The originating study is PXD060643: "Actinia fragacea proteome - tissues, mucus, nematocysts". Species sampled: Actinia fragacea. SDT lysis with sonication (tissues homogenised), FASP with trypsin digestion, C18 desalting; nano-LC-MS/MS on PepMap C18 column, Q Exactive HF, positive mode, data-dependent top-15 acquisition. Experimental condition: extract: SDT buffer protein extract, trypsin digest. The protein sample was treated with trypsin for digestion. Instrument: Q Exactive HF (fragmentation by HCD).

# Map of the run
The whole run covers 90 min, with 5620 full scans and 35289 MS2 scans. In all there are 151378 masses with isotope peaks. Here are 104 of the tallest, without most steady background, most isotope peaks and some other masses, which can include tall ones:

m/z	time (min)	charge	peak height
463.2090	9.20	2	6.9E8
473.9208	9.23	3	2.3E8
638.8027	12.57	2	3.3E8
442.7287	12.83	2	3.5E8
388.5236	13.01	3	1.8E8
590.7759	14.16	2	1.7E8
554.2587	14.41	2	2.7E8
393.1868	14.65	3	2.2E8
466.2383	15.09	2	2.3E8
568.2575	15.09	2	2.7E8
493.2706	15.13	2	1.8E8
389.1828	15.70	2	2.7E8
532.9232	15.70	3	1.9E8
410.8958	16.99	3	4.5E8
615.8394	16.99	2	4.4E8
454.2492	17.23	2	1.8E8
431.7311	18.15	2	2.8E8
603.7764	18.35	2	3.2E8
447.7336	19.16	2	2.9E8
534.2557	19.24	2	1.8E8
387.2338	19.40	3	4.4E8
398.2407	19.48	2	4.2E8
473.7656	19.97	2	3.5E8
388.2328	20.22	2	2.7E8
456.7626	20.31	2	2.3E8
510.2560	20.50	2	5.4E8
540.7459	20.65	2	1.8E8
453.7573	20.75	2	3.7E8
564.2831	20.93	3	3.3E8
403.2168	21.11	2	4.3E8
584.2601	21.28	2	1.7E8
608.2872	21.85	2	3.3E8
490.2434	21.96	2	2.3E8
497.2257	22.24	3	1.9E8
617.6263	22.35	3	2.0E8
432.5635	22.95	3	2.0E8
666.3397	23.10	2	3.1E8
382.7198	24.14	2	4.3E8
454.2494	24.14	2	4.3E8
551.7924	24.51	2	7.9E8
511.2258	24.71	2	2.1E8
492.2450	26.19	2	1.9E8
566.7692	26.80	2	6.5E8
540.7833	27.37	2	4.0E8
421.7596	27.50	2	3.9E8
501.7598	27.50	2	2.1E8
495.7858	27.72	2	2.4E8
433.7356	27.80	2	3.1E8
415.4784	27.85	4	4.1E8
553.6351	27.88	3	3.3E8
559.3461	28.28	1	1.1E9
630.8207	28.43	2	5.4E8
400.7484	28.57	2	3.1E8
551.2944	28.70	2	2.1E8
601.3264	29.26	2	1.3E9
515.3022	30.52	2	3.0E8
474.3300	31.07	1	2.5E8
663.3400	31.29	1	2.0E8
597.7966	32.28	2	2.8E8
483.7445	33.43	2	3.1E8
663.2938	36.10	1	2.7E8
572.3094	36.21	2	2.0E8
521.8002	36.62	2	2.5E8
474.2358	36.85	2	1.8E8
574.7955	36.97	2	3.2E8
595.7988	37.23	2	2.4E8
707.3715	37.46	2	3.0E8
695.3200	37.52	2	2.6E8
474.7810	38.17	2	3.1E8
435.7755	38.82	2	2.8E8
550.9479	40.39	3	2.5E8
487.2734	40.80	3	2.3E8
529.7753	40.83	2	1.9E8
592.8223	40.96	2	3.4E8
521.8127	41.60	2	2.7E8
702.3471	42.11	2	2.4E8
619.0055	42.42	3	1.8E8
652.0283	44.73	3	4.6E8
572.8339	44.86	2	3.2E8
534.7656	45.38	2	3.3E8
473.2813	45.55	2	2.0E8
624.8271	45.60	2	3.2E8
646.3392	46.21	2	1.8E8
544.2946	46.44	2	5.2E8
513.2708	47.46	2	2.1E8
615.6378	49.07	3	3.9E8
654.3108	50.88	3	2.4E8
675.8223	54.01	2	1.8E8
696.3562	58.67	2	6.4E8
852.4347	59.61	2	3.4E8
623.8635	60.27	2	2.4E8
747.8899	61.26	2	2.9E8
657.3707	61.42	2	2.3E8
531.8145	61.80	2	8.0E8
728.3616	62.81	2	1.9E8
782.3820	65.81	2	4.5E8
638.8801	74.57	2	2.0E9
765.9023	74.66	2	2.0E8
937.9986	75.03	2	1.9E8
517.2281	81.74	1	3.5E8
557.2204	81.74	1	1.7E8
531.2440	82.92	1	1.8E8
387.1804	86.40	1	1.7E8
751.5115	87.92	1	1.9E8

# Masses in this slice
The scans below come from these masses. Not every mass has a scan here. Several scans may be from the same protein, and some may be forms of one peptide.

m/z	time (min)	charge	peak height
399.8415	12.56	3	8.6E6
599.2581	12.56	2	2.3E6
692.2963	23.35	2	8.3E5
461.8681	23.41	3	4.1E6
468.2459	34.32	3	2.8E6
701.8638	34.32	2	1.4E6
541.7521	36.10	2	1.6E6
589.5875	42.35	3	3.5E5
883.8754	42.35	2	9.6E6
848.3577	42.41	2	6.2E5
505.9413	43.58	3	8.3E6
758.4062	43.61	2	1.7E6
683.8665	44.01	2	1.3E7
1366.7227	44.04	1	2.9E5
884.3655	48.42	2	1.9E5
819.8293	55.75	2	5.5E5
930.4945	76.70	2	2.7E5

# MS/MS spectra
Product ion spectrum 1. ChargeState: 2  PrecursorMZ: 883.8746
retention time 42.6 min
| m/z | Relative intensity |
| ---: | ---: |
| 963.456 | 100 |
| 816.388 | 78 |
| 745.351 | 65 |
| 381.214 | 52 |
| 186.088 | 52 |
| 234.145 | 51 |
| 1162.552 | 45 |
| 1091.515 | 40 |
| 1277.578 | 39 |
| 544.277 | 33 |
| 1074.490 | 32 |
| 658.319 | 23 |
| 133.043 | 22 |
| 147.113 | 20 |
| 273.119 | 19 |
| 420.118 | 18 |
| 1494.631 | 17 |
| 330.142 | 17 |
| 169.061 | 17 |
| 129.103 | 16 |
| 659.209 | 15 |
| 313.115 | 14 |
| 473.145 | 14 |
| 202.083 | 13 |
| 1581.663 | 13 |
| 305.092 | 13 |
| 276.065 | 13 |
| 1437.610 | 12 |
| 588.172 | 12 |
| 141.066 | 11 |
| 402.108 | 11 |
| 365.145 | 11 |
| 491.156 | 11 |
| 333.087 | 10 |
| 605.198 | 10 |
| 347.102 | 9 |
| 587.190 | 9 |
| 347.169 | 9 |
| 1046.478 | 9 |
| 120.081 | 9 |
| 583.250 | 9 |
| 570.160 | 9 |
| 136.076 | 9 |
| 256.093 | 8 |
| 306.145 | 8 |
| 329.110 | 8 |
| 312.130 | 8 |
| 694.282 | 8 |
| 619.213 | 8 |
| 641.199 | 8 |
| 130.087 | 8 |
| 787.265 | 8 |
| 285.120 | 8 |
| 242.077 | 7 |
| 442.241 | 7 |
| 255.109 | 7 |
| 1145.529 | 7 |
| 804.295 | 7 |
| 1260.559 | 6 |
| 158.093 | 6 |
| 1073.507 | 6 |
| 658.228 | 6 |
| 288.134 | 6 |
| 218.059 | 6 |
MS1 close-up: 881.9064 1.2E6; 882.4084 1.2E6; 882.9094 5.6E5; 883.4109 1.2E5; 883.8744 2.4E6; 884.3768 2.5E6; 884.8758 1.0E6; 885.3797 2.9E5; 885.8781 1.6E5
Putative peptide: ANSGC(cam)DAQFASNYFSK, probability 99%
Protein: Melanotransferrin-like (LOC116303713, A0A6P8IS45, Actinia tenebrosa)
Peak assignments:
- Imm-F, 120.08
- y1-H2O+, 129.10
- y1-NH3+, 130.09
- Imm-C(cam), 133.04
- Imm-Y, 136.08
- y1+, 147.11
- a2+, 158.09
- b2-NH3+, 169.06
- b2+, 186.09
- int. NS, 202.08
- int. GC(cam), 218.06
- y2+, 234.15
- b3-H2O+, 255.11
- b3-NH3+, 256.09
- b3+, 273.12
- int. C(cam)D, 276.07
- int. FAS-H2O, 288.13
- int. SGC(cam), 305.09
- int. FAS, 306.15
- b4-H2O+, 312.13
- b4-NH3+, 313.12
- b4+, 330.14
- int. GC(cam)D, 333.09
- int. C(cam)DA, 347.10
- int. AQF, 347.17
- int. SNY, 365.15
- y3+, 381.21
- int. SGC(cam)D, 420.12
- b5-NH3+, 473.15
- y4+, 544.28
- b6-H2O+, 587.19
- b6-NH3+, 588.17
- b6+, 605.20
- b7-H2O+, 658.23
- y5+, 658.32
- b7-NH3+, 659.21
- y6+, 745.35
- b8-NH3+, 787.27
- b8+, 804.30
- y7+, 816.39
- y8+, 963.46
- y9-H2O+, 1073.51
- y9-NH3+, 1074.49
- y9+, 1091.52
- y10-NH3+, 1145.53
- y10+, 1162.55
- y11-NH3+, 1260.56
- y11+, 1277.58
- y12+, 1437.61
- y13+, 1494.63
- y14+, 1581.66

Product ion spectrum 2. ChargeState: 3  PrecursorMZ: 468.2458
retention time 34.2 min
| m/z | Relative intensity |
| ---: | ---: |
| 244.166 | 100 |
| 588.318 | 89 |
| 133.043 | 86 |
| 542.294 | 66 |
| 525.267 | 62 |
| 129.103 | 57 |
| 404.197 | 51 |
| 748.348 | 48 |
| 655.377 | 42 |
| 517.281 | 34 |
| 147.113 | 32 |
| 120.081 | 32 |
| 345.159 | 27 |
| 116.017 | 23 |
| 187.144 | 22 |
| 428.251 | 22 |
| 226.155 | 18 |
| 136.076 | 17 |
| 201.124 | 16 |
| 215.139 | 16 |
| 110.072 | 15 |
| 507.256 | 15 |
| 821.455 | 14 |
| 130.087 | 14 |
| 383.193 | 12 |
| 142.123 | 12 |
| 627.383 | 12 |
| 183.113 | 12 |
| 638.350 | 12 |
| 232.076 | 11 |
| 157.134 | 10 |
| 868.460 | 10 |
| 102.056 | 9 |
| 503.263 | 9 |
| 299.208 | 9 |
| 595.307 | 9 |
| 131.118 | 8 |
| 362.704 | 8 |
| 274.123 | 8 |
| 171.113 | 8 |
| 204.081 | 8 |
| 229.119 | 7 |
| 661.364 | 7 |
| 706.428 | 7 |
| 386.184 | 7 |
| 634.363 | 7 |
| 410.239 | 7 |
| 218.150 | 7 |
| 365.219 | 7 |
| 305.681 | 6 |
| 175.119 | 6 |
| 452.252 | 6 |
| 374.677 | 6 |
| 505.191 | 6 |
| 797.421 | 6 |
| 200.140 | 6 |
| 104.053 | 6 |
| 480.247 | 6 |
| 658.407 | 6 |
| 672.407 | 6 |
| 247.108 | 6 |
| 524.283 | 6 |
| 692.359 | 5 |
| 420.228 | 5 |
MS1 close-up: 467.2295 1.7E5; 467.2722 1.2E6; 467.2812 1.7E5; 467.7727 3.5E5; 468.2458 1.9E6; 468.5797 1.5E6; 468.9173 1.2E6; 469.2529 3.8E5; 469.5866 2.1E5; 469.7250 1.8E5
Putative peptide: KGLENLC(cam)ALC(cam)PK, probability 99%
Protein: Melanotransferrin-like (LOC116303713, A0A6P8IS45, Actinia tenebrosa)
Peak assignments:
- Imm-E, 102.06
- y1-H2O+, 129.10
- y1-NH3+, 130.09
- Imm-C(cam), 133.04
- y1+, 147.11
- int. GL, 171.11
- int. C(cam)A-CO, 204.08
- y2-H2O+, 226.16
- int. C(cam)A, 232.08
- y2+, 244.17
- int. LC(cam), 274.12
- b3+, 299.21
- int. LC(cam)A, 345.16
- y6++, 374.68
- y3-H2O+, 386.18
- y3+, 404.20
- b4-H2O+, 410.24
- b4+, 428.25
- int. C(cam)ALC(cam), 505.19
- y4+, 517.28
- b5-H2O+, 524.28
- b5-NH3+, 525.27
- b5+, 542.29
- y5+, 588.32
- a6+, 627.38
- b6-NH3+, 638.35
- b6+, 655.38
- y6+, 748.35

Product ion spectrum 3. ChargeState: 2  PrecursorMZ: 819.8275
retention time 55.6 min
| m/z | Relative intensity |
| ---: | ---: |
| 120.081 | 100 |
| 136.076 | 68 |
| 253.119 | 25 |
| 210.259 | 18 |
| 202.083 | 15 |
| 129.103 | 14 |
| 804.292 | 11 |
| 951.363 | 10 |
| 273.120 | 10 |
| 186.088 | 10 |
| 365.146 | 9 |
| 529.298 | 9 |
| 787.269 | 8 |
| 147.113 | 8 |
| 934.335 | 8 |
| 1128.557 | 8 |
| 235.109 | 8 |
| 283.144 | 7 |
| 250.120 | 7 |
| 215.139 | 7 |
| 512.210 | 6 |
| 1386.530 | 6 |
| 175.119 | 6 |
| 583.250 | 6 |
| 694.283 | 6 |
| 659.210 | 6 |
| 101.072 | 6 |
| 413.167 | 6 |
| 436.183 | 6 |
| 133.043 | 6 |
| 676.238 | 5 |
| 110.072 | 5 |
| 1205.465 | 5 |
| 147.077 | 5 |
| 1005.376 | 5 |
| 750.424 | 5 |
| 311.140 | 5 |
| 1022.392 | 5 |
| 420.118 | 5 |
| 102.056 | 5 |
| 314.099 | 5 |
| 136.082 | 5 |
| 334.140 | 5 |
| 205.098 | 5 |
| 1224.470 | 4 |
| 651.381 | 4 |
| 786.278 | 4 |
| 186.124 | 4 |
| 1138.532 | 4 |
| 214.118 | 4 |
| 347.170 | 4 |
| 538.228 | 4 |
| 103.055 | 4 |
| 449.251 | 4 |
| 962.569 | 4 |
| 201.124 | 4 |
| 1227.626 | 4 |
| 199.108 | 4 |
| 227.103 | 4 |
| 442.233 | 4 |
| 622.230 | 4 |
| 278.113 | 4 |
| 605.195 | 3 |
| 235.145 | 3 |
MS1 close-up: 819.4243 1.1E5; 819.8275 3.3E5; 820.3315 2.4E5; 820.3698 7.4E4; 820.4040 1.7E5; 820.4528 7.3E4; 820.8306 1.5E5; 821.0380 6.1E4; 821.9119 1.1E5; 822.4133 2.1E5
Against scan 1, this peptide measures about 128.09 Da lighter. Shared peaks include that scan's b2+, b3+, b6+ and b8+. Shifted by that mass: scan 1's y3+ to 253.12 (y2+ here).
Putative peptide: ANSGC(cam)DAQFASNYFS, probability 99%
Protein: Melanotransferrin-like (LOC116303713, A0A6P8IS45, Actinia tenebrosa)
Peak assignments:
- Imm-Q, 101.07
- Imm-F, 120.08
- Imm-C(cam), 133.04
- Imm-Y, 136.08
- b2+, 186.09
- int. NS, 202.08
- y2-H2O+, 235.11
- int. NY-CO, 250.12
- y2+, 253.12
- b3+, 273.12
- int. NY, 278.11
- int. YF-CO, 283.14
- int. YF, 311.14
- int. AQF, 347.17
- int. SNY, 365.15
- int. SGC(cam)D, 420.12
- int. ASNY, 436.18
- y4-H2O+, 512.21
- b6+, 605.20
- b7-NH3+, 659.21
- b7+, 676.24
- b8-H2O+, 786.28
- b8-NH3+, 787.27
- b8+, 804.29
- b9-NH3+, 934.34
- b9+, 951.36
- b10-NH3+, 1005.38
- b10+, 1022.39
- b12-H2O+, 1205.47
- b13+, 1386.53

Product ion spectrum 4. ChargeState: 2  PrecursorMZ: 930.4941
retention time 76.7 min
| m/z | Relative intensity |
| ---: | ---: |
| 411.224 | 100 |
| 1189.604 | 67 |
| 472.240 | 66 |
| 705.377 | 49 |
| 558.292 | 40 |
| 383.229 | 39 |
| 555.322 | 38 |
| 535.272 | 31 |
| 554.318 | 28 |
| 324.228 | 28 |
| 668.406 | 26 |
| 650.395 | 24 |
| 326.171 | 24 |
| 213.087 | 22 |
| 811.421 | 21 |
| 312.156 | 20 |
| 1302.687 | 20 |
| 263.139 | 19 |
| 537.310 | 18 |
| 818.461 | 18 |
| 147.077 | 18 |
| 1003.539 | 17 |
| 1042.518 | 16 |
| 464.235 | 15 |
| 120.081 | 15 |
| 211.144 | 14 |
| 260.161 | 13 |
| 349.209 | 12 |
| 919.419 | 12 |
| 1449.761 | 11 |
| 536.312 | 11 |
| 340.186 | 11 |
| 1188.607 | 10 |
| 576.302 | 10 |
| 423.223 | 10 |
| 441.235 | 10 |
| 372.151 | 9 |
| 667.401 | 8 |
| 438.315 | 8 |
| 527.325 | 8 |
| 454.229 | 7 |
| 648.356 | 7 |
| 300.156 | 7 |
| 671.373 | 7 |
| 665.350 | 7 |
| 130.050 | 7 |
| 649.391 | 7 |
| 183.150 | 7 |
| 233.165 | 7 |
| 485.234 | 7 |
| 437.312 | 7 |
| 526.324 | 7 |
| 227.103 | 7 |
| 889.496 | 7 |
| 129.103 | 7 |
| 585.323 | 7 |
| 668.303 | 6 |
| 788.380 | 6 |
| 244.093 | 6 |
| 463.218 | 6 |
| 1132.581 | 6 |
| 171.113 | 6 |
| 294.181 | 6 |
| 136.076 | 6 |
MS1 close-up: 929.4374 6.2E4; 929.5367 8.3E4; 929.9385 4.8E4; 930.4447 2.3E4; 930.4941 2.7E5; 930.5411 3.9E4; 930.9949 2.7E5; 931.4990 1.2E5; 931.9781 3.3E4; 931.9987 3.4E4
Putative peptide: (pyro)-QSIVFLGENAIGIADTTK, probability 99%
Protein: Uncharacterized protein LOC116298347 (LOC116298347, A0A6P8I421, Actinia tenebrosa)
Peak assignments:
- Imm-F, 120.08
- y1-H2O+, 129.10
- int. LG, 171.11
- int. EN, 244.09
- int. LGE, 300.16
- b3+, 312.16
- y3+, 349.21
- int. GENA, 372.15
- a4+, 383.23
- b4+, 411.22
- y4+, 464.24
- y5+, 535.27
- b5+, 558.29
- y6+, 648.36
- b6+, 671.37
- y7+, 705.38
- y8+, 818.46
- y9+, 889.50
- y10+, 1003.54
- b10+, 1042.52
- y11+, 1132.58
- y12+, 1189.60
- y13+, 1302.69
- y14+, 1449.76

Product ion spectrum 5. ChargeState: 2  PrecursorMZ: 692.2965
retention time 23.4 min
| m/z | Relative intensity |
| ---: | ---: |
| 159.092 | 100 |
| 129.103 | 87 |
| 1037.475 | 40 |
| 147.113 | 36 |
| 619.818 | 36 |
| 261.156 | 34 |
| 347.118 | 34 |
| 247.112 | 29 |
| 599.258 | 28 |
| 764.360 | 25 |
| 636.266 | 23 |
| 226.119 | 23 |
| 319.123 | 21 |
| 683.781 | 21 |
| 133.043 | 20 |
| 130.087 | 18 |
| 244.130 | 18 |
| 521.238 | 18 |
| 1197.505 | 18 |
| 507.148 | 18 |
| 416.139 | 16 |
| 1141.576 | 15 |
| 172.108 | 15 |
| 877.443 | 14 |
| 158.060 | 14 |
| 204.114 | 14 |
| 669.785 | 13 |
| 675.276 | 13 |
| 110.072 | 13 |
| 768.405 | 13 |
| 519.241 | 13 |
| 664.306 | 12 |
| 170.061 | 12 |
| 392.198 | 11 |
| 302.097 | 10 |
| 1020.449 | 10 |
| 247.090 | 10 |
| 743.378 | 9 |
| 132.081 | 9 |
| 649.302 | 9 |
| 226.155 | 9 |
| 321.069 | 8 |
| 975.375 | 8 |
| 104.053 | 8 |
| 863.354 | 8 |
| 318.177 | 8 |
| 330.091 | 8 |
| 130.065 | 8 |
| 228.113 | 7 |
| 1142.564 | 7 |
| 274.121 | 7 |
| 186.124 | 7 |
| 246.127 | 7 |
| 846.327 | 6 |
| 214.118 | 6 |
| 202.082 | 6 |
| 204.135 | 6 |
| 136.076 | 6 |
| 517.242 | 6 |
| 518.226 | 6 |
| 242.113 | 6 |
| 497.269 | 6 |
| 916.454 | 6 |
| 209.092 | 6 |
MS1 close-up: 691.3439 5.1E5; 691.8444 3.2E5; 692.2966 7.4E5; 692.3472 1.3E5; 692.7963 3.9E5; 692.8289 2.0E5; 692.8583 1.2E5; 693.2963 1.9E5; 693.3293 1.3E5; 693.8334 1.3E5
Putative peptide: WC(cam)C(cam)IKDEMNK, probability 99%
Protein: Melanotransferrin-like (LOC116303713, A0A6P8IS45, Actinia tenebrosa)
Peak assignments:
- Imm-M, 104.05
- y1-H2O+, 129.10
- y1-NH3+, 130.09
- Imm-C(cam), 133.04
- y1+, 147.11
- Imm-W, 159.09
- y2-NH3+, 244.13
- int. C(cam)I-CO, 246.13
- y2+, 261.16
- int. C(cam)I, 274.12
- a2+, 319.12
- int. C(cam)C(cam), 321.07
- b2+, 347.12
- y3+, 392.20
- b3+, 507.15
- int. C(cam)IKD, 517.24
- y8++, 519.24
- y4+, 521.24
- y9++, 599.26
- y5+, 636.27
- prec-NH3++, 683.78
- y6+, 764.36
- b6-NH3+, 846.33
- b6+, 863.35
- y7+, 877.44
- b7-NH3+, 975.38
- y8-NH3+, 1020.45
- y8+, 1037.48
- y9+, 1197.51

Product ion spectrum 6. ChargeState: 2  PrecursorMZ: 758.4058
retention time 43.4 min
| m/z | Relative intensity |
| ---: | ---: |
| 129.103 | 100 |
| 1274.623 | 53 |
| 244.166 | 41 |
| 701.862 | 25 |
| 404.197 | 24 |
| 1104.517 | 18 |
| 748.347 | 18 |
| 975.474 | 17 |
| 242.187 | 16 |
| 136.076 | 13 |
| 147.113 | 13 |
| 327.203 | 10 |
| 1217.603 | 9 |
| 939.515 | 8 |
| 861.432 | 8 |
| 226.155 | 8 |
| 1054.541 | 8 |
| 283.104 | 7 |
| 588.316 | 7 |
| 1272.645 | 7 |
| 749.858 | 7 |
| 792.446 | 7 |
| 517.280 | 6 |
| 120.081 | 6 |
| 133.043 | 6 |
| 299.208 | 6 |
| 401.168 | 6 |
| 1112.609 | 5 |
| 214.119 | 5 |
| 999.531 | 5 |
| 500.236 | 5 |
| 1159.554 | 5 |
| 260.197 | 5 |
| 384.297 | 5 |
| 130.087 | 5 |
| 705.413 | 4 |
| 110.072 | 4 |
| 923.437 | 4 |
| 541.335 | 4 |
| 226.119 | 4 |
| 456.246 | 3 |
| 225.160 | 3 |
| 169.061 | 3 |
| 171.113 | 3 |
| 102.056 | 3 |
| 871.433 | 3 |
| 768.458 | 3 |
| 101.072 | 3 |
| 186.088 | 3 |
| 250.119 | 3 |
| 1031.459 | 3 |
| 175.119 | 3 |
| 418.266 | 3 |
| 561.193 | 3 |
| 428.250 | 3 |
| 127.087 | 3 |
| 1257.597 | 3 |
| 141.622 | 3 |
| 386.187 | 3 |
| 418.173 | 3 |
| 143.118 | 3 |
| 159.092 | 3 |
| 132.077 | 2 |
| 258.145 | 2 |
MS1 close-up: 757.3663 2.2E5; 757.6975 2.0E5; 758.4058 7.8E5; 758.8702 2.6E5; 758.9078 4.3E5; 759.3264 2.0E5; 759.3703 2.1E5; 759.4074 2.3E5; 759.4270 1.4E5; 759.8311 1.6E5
Relative to scan 2, the neutral mass is about 113.08 Da heavier. Shared peaks include that scan's y1+, y2+, y3+, y4+, y5+ and y6+. Moved by the same mass: scan 2's b4+ to 541.34 (b5+ here), b6+ to 768.46 (b7+ here).
Putative peptide: LKGLENLC(cam)ALC(cam)PK, probability 99%
Protein: Melanotransferrin-like (LOC116303713, A0A6P8IS45, Actinia tenebrosa)
Peak assignments:
- Imm-E, 102.06
- y1-H2O+, 129.10
- y1-NH3+, 130.09
- Imm-C(cam), 133.04
- int. GL-CO, 143.12
- y1+, 147.11
- int. GL, 171.11
- b2-NH3+, 225.16
- y2-H2O+, 226.16
- b2+, 242.19
- y2+, 244.17
- b3+, 299.21
- y3-H2O+, 386.19
- y3+, 404.20
- int. KGLE, 428.25
- y4+, 517.28
- b5+, 541.34
- y5+, 588.32
- y12++, 701.86
- y6+, 748.35
- b7+, 768.46
- y7+, 861.43
- y8+, 975.47
- b9+, 999.53
- y9+, 1104.52
- b10+, 1112.61
- y10+, 1217.60
- y11-NH3+, 1257.60
- b11+, 1272.65
- y11+, 1274.62

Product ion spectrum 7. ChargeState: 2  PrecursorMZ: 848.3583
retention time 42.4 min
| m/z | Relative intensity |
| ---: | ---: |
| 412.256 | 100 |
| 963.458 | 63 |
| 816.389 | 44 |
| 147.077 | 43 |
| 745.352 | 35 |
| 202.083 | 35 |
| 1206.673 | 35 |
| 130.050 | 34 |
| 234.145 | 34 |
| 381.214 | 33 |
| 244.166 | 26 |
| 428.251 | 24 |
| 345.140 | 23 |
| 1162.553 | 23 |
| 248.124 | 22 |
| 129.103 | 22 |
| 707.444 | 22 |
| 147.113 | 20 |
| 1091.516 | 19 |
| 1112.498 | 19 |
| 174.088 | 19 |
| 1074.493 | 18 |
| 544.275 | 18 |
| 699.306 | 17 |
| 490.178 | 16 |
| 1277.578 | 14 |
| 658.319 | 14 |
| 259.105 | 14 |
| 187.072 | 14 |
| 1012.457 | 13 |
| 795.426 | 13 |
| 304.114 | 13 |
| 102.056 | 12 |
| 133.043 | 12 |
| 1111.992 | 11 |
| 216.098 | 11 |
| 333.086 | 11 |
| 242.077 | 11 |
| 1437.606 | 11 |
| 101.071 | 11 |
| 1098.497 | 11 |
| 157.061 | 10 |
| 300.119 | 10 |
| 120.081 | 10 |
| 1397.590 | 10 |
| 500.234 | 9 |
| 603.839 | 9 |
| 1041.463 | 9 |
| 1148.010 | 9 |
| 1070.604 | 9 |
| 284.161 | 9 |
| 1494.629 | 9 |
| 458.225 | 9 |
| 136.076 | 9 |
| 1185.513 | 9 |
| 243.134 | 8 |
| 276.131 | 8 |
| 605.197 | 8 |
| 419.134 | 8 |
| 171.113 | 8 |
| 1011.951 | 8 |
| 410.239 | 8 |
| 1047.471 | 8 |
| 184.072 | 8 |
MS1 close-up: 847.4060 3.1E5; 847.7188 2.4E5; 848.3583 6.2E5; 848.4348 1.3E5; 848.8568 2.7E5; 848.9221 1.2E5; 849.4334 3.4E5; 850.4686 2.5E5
Against scan 1, this peptide measures about 71.03 Da lighter. Recurring here: scan 1's y6+, y7+, y8+, y9+, y10+, y11+, y12+ and y13+. Shifted by that mass: scan 1's b3+ to 202.08 (b2+ here), b4+ to 259.11 (b3+ here).
Putative peptide: NSGC(cam)DAQFASNYFSK, probability 99%
Protein: Melanotransferrin-like (LOC116303713, A0A6P8IS45, Actinia tenebrosa)
Peak assignments:
- Imm-Q, 101.07
- Imm-F, 120.08
- y1-H2O+, 129.10
- Imm-C(cam), 133.04
- Imm-Y, 136.08
- y1+, 147.11
- a2+, 174.09
- b2-H2O+, 184.07
- int. DA, 187.07
- b2+, 202.08
- y2+, 234.15
- b3-NH3+, 242.08
- b3+, 259.11
- int. GC(cam)D, 333.09
- y3+, 381.21
- b4+, 419.13
- y4+, 544.28
- b6+, 605.20
- y5+, 658.32
- y6+, 745.35
- y7+, 816.39
- y8+, 963.46
- y9-NH3+, 1074.49
- y9+, 1091.52
- y10+, 1162.55
- y11+, 1277.58
- y12+, 1437.61
- y13+, 1494.63

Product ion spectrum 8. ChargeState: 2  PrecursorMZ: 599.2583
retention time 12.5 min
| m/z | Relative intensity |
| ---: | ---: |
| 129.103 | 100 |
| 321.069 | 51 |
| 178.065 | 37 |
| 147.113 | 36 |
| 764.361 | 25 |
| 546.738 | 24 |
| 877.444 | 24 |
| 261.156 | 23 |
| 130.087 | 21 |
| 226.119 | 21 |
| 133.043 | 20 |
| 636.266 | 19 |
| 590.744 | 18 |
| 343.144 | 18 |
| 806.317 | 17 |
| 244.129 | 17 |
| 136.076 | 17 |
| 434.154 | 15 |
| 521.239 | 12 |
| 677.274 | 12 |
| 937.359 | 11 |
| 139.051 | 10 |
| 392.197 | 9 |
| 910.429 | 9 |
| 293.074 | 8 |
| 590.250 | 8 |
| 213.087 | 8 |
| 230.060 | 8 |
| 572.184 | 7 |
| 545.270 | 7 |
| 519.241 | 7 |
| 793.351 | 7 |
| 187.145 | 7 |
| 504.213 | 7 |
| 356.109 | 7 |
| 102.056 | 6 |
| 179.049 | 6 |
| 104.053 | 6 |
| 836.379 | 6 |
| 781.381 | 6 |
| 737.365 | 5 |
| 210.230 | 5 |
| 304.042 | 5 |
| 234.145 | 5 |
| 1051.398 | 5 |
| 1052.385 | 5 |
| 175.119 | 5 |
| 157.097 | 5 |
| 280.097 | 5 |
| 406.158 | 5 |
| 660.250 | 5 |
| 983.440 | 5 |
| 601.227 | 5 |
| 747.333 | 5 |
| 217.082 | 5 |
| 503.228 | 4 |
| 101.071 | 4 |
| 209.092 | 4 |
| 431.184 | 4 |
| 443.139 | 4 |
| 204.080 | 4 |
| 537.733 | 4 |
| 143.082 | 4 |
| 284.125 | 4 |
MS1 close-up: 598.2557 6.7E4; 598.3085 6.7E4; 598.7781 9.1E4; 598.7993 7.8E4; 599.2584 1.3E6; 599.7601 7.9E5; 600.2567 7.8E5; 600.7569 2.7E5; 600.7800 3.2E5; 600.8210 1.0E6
Compared with scan 5, this peptide measures about 186.08 Da lighter. The peaks in common include that scan's y1+, y2+, y3+, y4+, y5+, y6+, y7+ and y8++. Moved by the same mass: that scan's b3+ to 321.07 (b2+ here), b6+ to 677.27 (b5+ here).
Putative peptide: C(cam)C(cam)IKDEMNK, probability 99%
Protein: Melanotransferrin-like (LOC116303713, A0A6P8IS45, Actinia tenebrosa)
Peak assignments:
- Imm-E, 102.06
- Imm-M, 104.05
- y1-H2O+, 129.10
- y1-NH3+, 130.09
- a1+, 133.04
- y1+, 147.11
- y2-NH3+, 244.13
- y2+, 261.16
- a2+, 293.07
- b2+, 321.07
- y3+, 392.20
- a3+, 406.16
- b3+, 434.15
- y4-H2O+, 503.23
- y4-NH3+, 504.21
- y8++, 519.24
- y4+, 521.24
- prec-H2O++, 590.25
- prec-NH3++, 590.74
- y5+, 636.27
- b5-NH3+, 660.25
- b5+, 677.27
- y6-NH3+, 747.33
- y6+, 764.36
- b6+, 806.32
- y7+, 877.44
- b7+, 937.36
- b8+, 1051.40

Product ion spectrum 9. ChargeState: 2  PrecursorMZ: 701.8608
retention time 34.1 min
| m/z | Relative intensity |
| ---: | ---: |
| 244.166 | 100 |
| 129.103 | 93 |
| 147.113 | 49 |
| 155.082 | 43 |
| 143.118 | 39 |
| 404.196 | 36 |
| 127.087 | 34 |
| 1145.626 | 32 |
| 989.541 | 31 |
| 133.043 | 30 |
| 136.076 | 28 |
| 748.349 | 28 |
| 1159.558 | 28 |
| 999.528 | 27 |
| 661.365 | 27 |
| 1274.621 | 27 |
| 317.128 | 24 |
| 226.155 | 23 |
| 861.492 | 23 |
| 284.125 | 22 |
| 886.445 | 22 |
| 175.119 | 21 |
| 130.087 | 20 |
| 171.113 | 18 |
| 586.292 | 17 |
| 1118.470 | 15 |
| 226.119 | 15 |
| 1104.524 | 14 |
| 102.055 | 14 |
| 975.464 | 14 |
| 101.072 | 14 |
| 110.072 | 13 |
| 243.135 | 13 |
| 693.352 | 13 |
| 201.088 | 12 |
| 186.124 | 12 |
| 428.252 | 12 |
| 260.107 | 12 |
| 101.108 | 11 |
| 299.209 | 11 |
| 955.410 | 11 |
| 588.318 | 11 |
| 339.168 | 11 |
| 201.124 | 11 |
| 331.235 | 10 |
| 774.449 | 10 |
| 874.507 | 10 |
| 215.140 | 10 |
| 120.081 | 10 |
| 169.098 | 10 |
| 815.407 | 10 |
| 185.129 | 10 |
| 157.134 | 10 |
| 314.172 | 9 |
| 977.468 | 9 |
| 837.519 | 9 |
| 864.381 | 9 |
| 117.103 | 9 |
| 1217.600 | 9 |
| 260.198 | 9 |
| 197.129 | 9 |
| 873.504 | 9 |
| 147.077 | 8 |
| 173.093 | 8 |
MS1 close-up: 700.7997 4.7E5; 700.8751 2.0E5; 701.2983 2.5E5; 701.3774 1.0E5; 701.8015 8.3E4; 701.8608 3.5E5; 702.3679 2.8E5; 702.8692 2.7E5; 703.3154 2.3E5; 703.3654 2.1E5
Same neutral mass as scan 2, at another charge and at about the same time. The peaks in common include that scan's b3+, b4+, y1+, y2+, y3+, y5+ and y6+.
Putative peptide: KGLENLC(cam)ALC(cam)PK, probability 90%
Protein: Melanotransferrin-like (LOC116303713, A0A6P8IS45, Actinia tenebrosa)
Peak assignments:
- a1+, 101.11
- Imm-E, 102.06
- y1-H2O+, 129.10
- y1-NH3+, 130.09
- Imm-C(cam), 133.04
- y1+, 147.11
- b2-NH3+, 169.10
- b2+, 186.12
- y2-H2O+, 226.16
- y2+, 244.17
- b3+, 299.21
- y3+, 404.20
- b4+, 428.25
- y5+, 588.32
- prec-NH3++, 693.35
- y6+, 748.35
- b7+, 815.41
- b8+, 886.45
- y8+, 975.46
- b9+, 999.53
- y9+, 1104.52
- b10+, 1159.56
- y10+, 1217.60
- y11+, 1274.62

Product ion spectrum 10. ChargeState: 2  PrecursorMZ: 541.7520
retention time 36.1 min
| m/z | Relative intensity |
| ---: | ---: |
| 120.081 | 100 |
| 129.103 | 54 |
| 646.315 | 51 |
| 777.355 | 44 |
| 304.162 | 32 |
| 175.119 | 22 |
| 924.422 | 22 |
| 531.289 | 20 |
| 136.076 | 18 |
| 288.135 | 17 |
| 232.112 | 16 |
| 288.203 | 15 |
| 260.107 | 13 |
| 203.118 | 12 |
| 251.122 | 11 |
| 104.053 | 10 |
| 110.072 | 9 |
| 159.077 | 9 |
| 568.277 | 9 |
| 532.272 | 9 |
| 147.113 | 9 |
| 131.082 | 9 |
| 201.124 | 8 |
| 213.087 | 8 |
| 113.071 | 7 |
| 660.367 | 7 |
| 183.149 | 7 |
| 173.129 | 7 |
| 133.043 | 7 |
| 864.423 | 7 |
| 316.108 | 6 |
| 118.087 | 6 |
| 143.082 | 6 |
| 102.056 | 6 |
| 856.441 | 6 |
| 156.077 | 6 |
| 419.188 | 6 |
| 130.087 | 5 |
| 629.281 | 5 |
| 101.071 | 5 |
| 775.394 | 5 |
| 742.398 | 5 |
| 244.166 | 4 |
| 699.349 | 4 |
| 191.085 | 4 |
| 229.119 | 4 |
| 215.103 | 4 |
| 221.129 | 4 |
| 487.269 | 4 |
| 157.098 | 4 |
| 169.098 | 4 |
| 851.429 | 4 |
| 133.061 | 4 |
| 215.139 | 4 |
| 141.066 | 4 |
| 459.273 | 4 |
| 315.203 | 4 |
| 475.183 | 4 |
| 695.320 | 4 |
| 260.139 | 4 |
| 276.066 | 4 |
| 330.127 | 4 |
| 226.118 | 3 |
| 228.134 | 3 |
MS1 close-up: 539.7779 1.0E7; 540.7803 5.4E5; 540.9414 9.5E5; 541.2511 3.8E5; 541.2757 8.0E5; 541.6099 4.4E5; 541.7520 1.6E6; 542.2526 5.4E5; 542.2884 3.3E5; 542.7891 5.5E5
Putative peptide: GTFMDNELR, probability 99%
Protein: Uncharacterized protein LOC116298347 (LOC116298347, A0A6P8I421, Actinia tenebrosa)
Peak assignments:
- Imm-E, 102.06
- Imm-M, 104.05
- Imm-F, 120.08
- a2+, 131.08
- b2-H2O+, 141.07
- b2+, 159.08
- y1+, 175.12
- b3-H2O+, 288.14
- y2+, 288.20
- y4+, 531.29
- y5+, 646.32
- y6+, 777.36
- y7+, 924.42

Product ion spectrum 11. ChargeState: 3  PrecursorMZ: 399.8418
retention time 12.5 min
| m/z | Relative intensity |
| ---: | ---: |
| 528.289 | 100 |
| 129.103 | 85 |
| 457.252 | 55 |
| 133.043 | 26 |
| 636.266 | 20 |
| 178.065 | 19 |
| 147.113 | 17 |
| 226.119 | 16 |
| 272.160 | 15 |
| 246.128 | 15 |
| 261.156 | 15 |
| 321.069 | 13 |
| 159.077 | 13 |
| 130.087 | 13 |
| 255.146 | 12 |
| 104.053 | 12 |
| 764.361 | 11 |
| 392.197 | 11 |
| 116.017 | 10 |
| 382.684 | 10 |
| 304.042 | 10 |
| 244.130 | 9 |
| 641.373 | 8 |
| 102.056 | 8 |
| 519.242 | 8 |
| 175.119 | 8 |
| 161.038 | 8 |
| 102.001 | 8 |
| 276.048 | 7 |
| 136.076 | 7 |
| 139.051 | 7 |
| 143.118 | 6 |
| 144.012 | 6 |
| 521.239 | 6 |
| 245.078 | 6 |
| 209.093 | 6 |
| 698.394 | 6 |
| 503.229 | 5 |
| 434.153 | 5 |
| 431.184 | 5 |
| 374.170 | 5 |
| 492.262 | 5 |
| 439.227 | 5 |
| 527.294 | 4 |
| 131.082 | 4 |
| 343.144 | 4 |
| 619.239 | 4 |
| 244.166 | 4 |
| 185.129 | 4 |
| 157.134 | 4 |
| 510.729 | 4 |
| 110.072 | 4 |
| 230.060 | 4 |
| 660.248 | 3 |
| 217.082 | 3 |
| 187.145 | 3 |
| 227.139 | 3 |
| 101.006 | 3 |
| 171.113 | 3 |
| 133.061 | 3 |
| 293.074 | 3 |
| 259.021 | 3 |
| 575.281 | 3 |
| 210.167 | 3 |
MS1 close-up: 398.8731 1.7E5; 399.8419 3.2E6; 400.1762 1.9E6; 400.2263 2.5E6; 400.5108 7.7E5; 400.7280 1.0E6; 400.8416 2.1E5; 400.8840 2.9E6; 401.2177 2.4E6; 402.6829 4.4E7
The same neutral mass as scan 8, at another charge and at about the same time. The peaks in common include that scan's b3+, y1+, y2+, y3+, y4+, y5+, y6+ and y8++.
Putative peptide: C(cam)C(cam)IKDEMNK, probability 99%
Protein: Melanotransferrin-like (LOC116303713, A0A6P8IS45, Actinia tenebrosa)
Peak assignments:
- Imm-E, 102.06
- Imm-M, 104.05
- y1-H2O+, 129.10
- y1-NH3+, 130.09
- y2++, 131.08
- a1+, 133.04
- y1+, 147.11
- y2-NH3+, 244.13
- y2+, 261.16
- a2+, 293.07
- b2+, 321.07
- y6-NH3++, 374.17
- y6++, 382.68
- y3+, 392.20
- b3+, 434.15
- y7++, 439.23
- y4-H2O+, 503.23
- y8-NH3++, 510.73
- y8++, 519.24
- y4+, 521.24
- y5-NH3+, 619.24
- y5+, 636.27
- b5-NH3+, 660.25
- y6+, 764.36

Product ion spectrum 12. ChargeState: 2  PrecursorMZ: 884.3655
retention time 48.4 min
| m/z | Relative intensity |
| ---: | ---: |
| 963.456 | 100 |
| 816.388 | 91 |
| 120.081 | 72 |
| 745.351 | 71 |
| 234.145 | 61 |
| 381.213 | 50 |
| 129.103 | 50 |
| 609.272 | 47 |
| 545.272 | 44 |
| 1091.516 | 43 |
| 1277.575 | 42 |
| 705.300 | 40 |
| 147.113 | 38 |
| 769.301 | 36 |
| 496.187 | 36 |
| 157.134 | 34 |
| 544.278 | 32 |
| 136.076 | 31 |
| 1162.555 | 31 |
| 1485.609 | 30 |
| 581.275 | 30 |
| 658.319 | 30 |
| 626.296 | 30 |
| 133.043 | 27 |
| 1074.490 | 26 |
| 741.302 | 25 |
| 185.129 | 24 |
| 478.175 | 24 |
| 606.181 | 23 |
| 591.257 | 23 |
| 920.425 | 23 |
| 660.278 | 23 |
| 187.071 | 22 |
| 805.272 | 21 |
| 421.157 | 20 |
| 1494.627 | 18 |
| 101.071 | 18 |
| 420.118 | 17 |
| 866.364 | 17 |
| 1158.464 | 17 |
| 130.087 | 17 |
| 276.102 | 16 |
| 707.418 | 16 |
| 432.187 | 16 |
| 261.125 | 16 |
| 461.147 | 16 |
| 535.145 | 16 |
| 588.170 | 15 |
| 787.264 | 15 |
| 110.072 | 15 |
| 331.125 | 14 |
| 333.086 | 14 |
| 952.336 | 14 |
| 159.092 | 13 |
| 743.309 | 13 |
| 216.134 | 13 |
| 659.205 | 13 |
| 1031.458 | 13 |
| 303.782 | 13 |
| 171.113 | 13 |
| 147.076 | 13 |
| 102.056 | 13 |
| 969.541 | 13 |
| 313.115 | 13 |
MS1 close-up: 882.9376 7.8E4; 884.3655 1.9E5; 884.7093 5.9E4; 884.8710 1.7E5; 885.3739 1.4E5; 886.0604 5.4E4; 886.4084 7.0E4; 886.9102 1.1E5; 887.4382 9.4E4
Against scan 1, this peptide measures about 0.98 Da heavier. Recurring here: that scan's y5+, y6+, y7+, y8+, y9+, y10+, y11+ and y13+. Shifted by that mass: that scan's b2+ to 187.07, b4+ to 331.13, b6+ to 606.18, b8+ to 805.27.
Putative peptide: AN(deam)SGC(cam)DAQFASNYFSK, probability 98%
Protein: Melanotransferrin-like (LOC116303713, A0A6P8IS45, Actinia tenebrosa)
Peak assignments:
- Imm-Q, 101.07
- Imm-F, 120.08
- y1-H2O+, 129.10
- y1-NH3+, 130.09
- Imm-C(cam), 133.04
- Imm-Y, 136.08
- y1+, 147.11
- b2+, 187.07
- y2-H2O+, 216.13
- y2+, 234.15
- b4-H2O+, 313.12
- b4+, 331.13
- int. GC(cam)D, 333.09
- y3+, 381.21
- int. N(deam)SGC(cam), 420.12
- y4+, 544.28
- b6-H2O+, 588.17
- b6+, 606.18
- y5+, 658.32
- b7-H2O+, 659.21
- y6+, 745.35
- b8-H2O+, 787.26
- b8+, 805.27
- y7+, 816.39
- b9+, 952.34
- y8+, 963.46
- y9-NH3+, 1074.49
- y9+, 1091.52
- y10+, 1162.56
- y11+, 1277.58
- y13+, 1494.63

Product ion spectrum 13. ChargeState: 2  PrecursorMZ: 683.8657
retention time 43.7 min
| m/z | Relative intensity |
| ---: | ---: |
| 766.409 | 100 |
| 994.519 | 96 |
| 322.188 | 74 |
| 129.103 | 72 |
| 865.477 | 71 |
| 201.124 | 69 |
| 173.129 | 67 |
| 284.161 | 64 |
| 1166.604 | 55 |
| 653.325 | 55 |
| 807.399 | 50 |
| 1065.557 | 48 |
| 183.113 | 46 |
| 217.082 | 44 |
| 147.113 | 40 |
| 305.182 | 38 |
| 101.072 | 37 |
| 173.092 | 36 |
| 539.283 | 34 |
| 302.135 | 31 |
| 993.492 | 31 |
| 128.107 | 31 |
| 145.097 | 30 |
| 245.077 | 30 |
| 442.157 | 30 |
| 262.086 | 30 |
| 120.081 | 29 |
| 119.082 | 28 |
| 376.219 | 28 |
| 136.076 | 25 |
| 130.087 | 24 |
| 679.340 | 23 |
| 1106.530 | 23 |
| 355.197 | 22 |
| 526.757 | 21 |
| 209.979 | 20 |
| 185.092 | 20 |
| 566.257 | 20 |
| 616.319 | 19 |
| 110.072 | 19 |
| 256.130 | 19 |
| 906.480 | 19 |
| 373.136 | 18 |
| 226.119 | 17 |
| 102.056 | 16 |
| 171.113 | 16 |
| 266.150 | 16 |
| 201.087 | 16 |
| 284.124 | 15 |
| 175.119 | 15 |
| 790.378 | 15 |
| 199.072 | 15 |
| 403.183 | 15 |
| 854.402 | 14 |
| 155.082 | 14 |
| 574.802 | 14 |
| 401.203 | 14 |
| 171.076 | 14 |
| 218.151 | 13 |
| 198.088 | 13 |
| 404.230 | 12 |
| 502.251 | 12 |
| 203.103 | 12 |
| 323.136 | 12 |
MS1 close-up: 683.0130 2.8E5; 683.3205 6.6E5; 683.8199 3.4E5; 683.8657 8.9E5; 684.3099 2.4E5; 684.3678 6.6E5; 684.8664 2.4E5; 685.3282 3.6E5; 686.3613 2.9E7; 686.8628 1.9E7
Putative peptide: VTTAEVLNYASAK, probability 99%
Protein: Melanotransferrin-like (LOC116303713, A0A6P8IS45, Actinia tenebrosa)
Peak assignments:
- Imm-E, 102.06
- y1-H2O+, 129.10
- y1-NH3+, 130.09
- Imm-Y, 136.08
- int. TA-CO, 145.10
- y1+, 147.11
- int. TA-H2O, 155.08
- int. TA, 173.09
- a2+, 173.13
- b2-H2O+, 183.11
- int. TT-H2O, 185.09
- int. AE, 201.09
- b2+, 201.12
- int. TT, 203.10
- y2+, 218.15
- int. TAE-H2O, 284.12
- b3-H2O+, 284.16
- int. TAE, 302.14
- y3+, 305.18
- b4-H2O+, 355.20
- y4+, 376.22
- int. TAEV, 401.20
- int. TTAE, 403.18
- b5+, 502.25
- y5+, 539.28
- y11-H2O++, 574.80
- y6+, 653.33
- y7+, 766.41
- y8+, 865.48
- y9+, 994.52
- y10+, 1065.56
- y11+, 1166.60

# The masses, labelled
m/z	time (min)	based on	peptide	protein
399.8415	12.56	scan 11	C(cam)C(cam)IKDEMNK	Melanotransferrin-like (A0A6P8IS45)
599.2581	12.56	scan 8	C(cam)C(cam)IKDEMNK	Melanotransferrin-like (A0A6P8IS45)
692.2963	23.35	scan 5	WC(cam)C(cam)IKDEMNK	Melanotransferrin-like (A0A6P8IS45)
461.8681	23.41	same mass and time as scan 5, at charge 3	WC(cam)C(cam)IKDEMNK	Melanotransferrin-like (A0A6P8IS45)
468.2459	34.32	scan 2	KGLENLC(cam)ALC(cam)PK	Melanotransferrin-like (A0A6P8IS45)
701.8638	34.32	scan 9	KGLENLC(cam)ALC(cam)PK	Melanotransferrin-like (A0A6P8IS45)
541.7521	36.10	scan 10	GTFMDNELR	Uncharacterized protein LOC116298347 (A0A6P8I421)
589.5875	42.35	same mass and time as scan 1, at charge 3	ANSGC(cam)DAQFASNYFSK	Melanotransferrin-like (A0A6P8IS45)
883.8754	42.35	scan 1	ANSGC(cam)DAQFASNYFSK	Melanotransferrin-like (A0A6P8IS45)
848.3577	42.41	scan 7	NSGC(cam)DAQFASNYFSK	Melanotransferrin-like (A0A6P8IS45)
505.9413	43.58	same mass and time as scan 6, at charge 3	LKGLENLC(cam)ALC(cam)PK	Melanotransferrin-like (A0A6P8IS45)
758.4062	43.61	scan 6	LKGLENLC(cam)ALC(cam)PK	Melanotransferrin-like (A0A6P8IS45)
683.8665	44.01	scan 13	VTTAEVLNYASAK	Melanotransferrin-like (A0A6P8IS45)
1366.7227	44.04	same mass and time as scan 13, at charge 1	VTTAEVLNYASAK	Melanotransferrin-like (A0A6P8IS45)
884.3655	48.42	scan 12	AN(deam)SGC(cam)DAQFASNYFSK	Melanotransferrin-like (A0A6P8IS45)
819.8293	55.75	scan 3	ANSGC(cam)DAQFASNYFS	Melanotransferrin-like (A0A6P8IS45)
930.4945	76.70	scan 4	(pyro)-QSIVFLGENAIGIADTTK	Uncharacterized protein LOC116298347 (A0A6P8I421)

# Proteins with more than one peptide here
- Scans 1, 2, 3, 5, 6, 7, 8, 9, 11, 12 and 13: 8 peptides of Melanotransferrin-like (LOC116303713, A0A6P8IS45, Actinia tenebrosa). These scans cover residues 26-35, 161-176, 185-197 and 233-245 of its 395 residues.
- Scans 4 and 10: 2 peptides of Uncharacterized protein LOC116298347 (LOC116298347, A0A6P8I421, Actinia tenebrosa). These scans cover residues 259-276 and 322-330 of its 334 residues.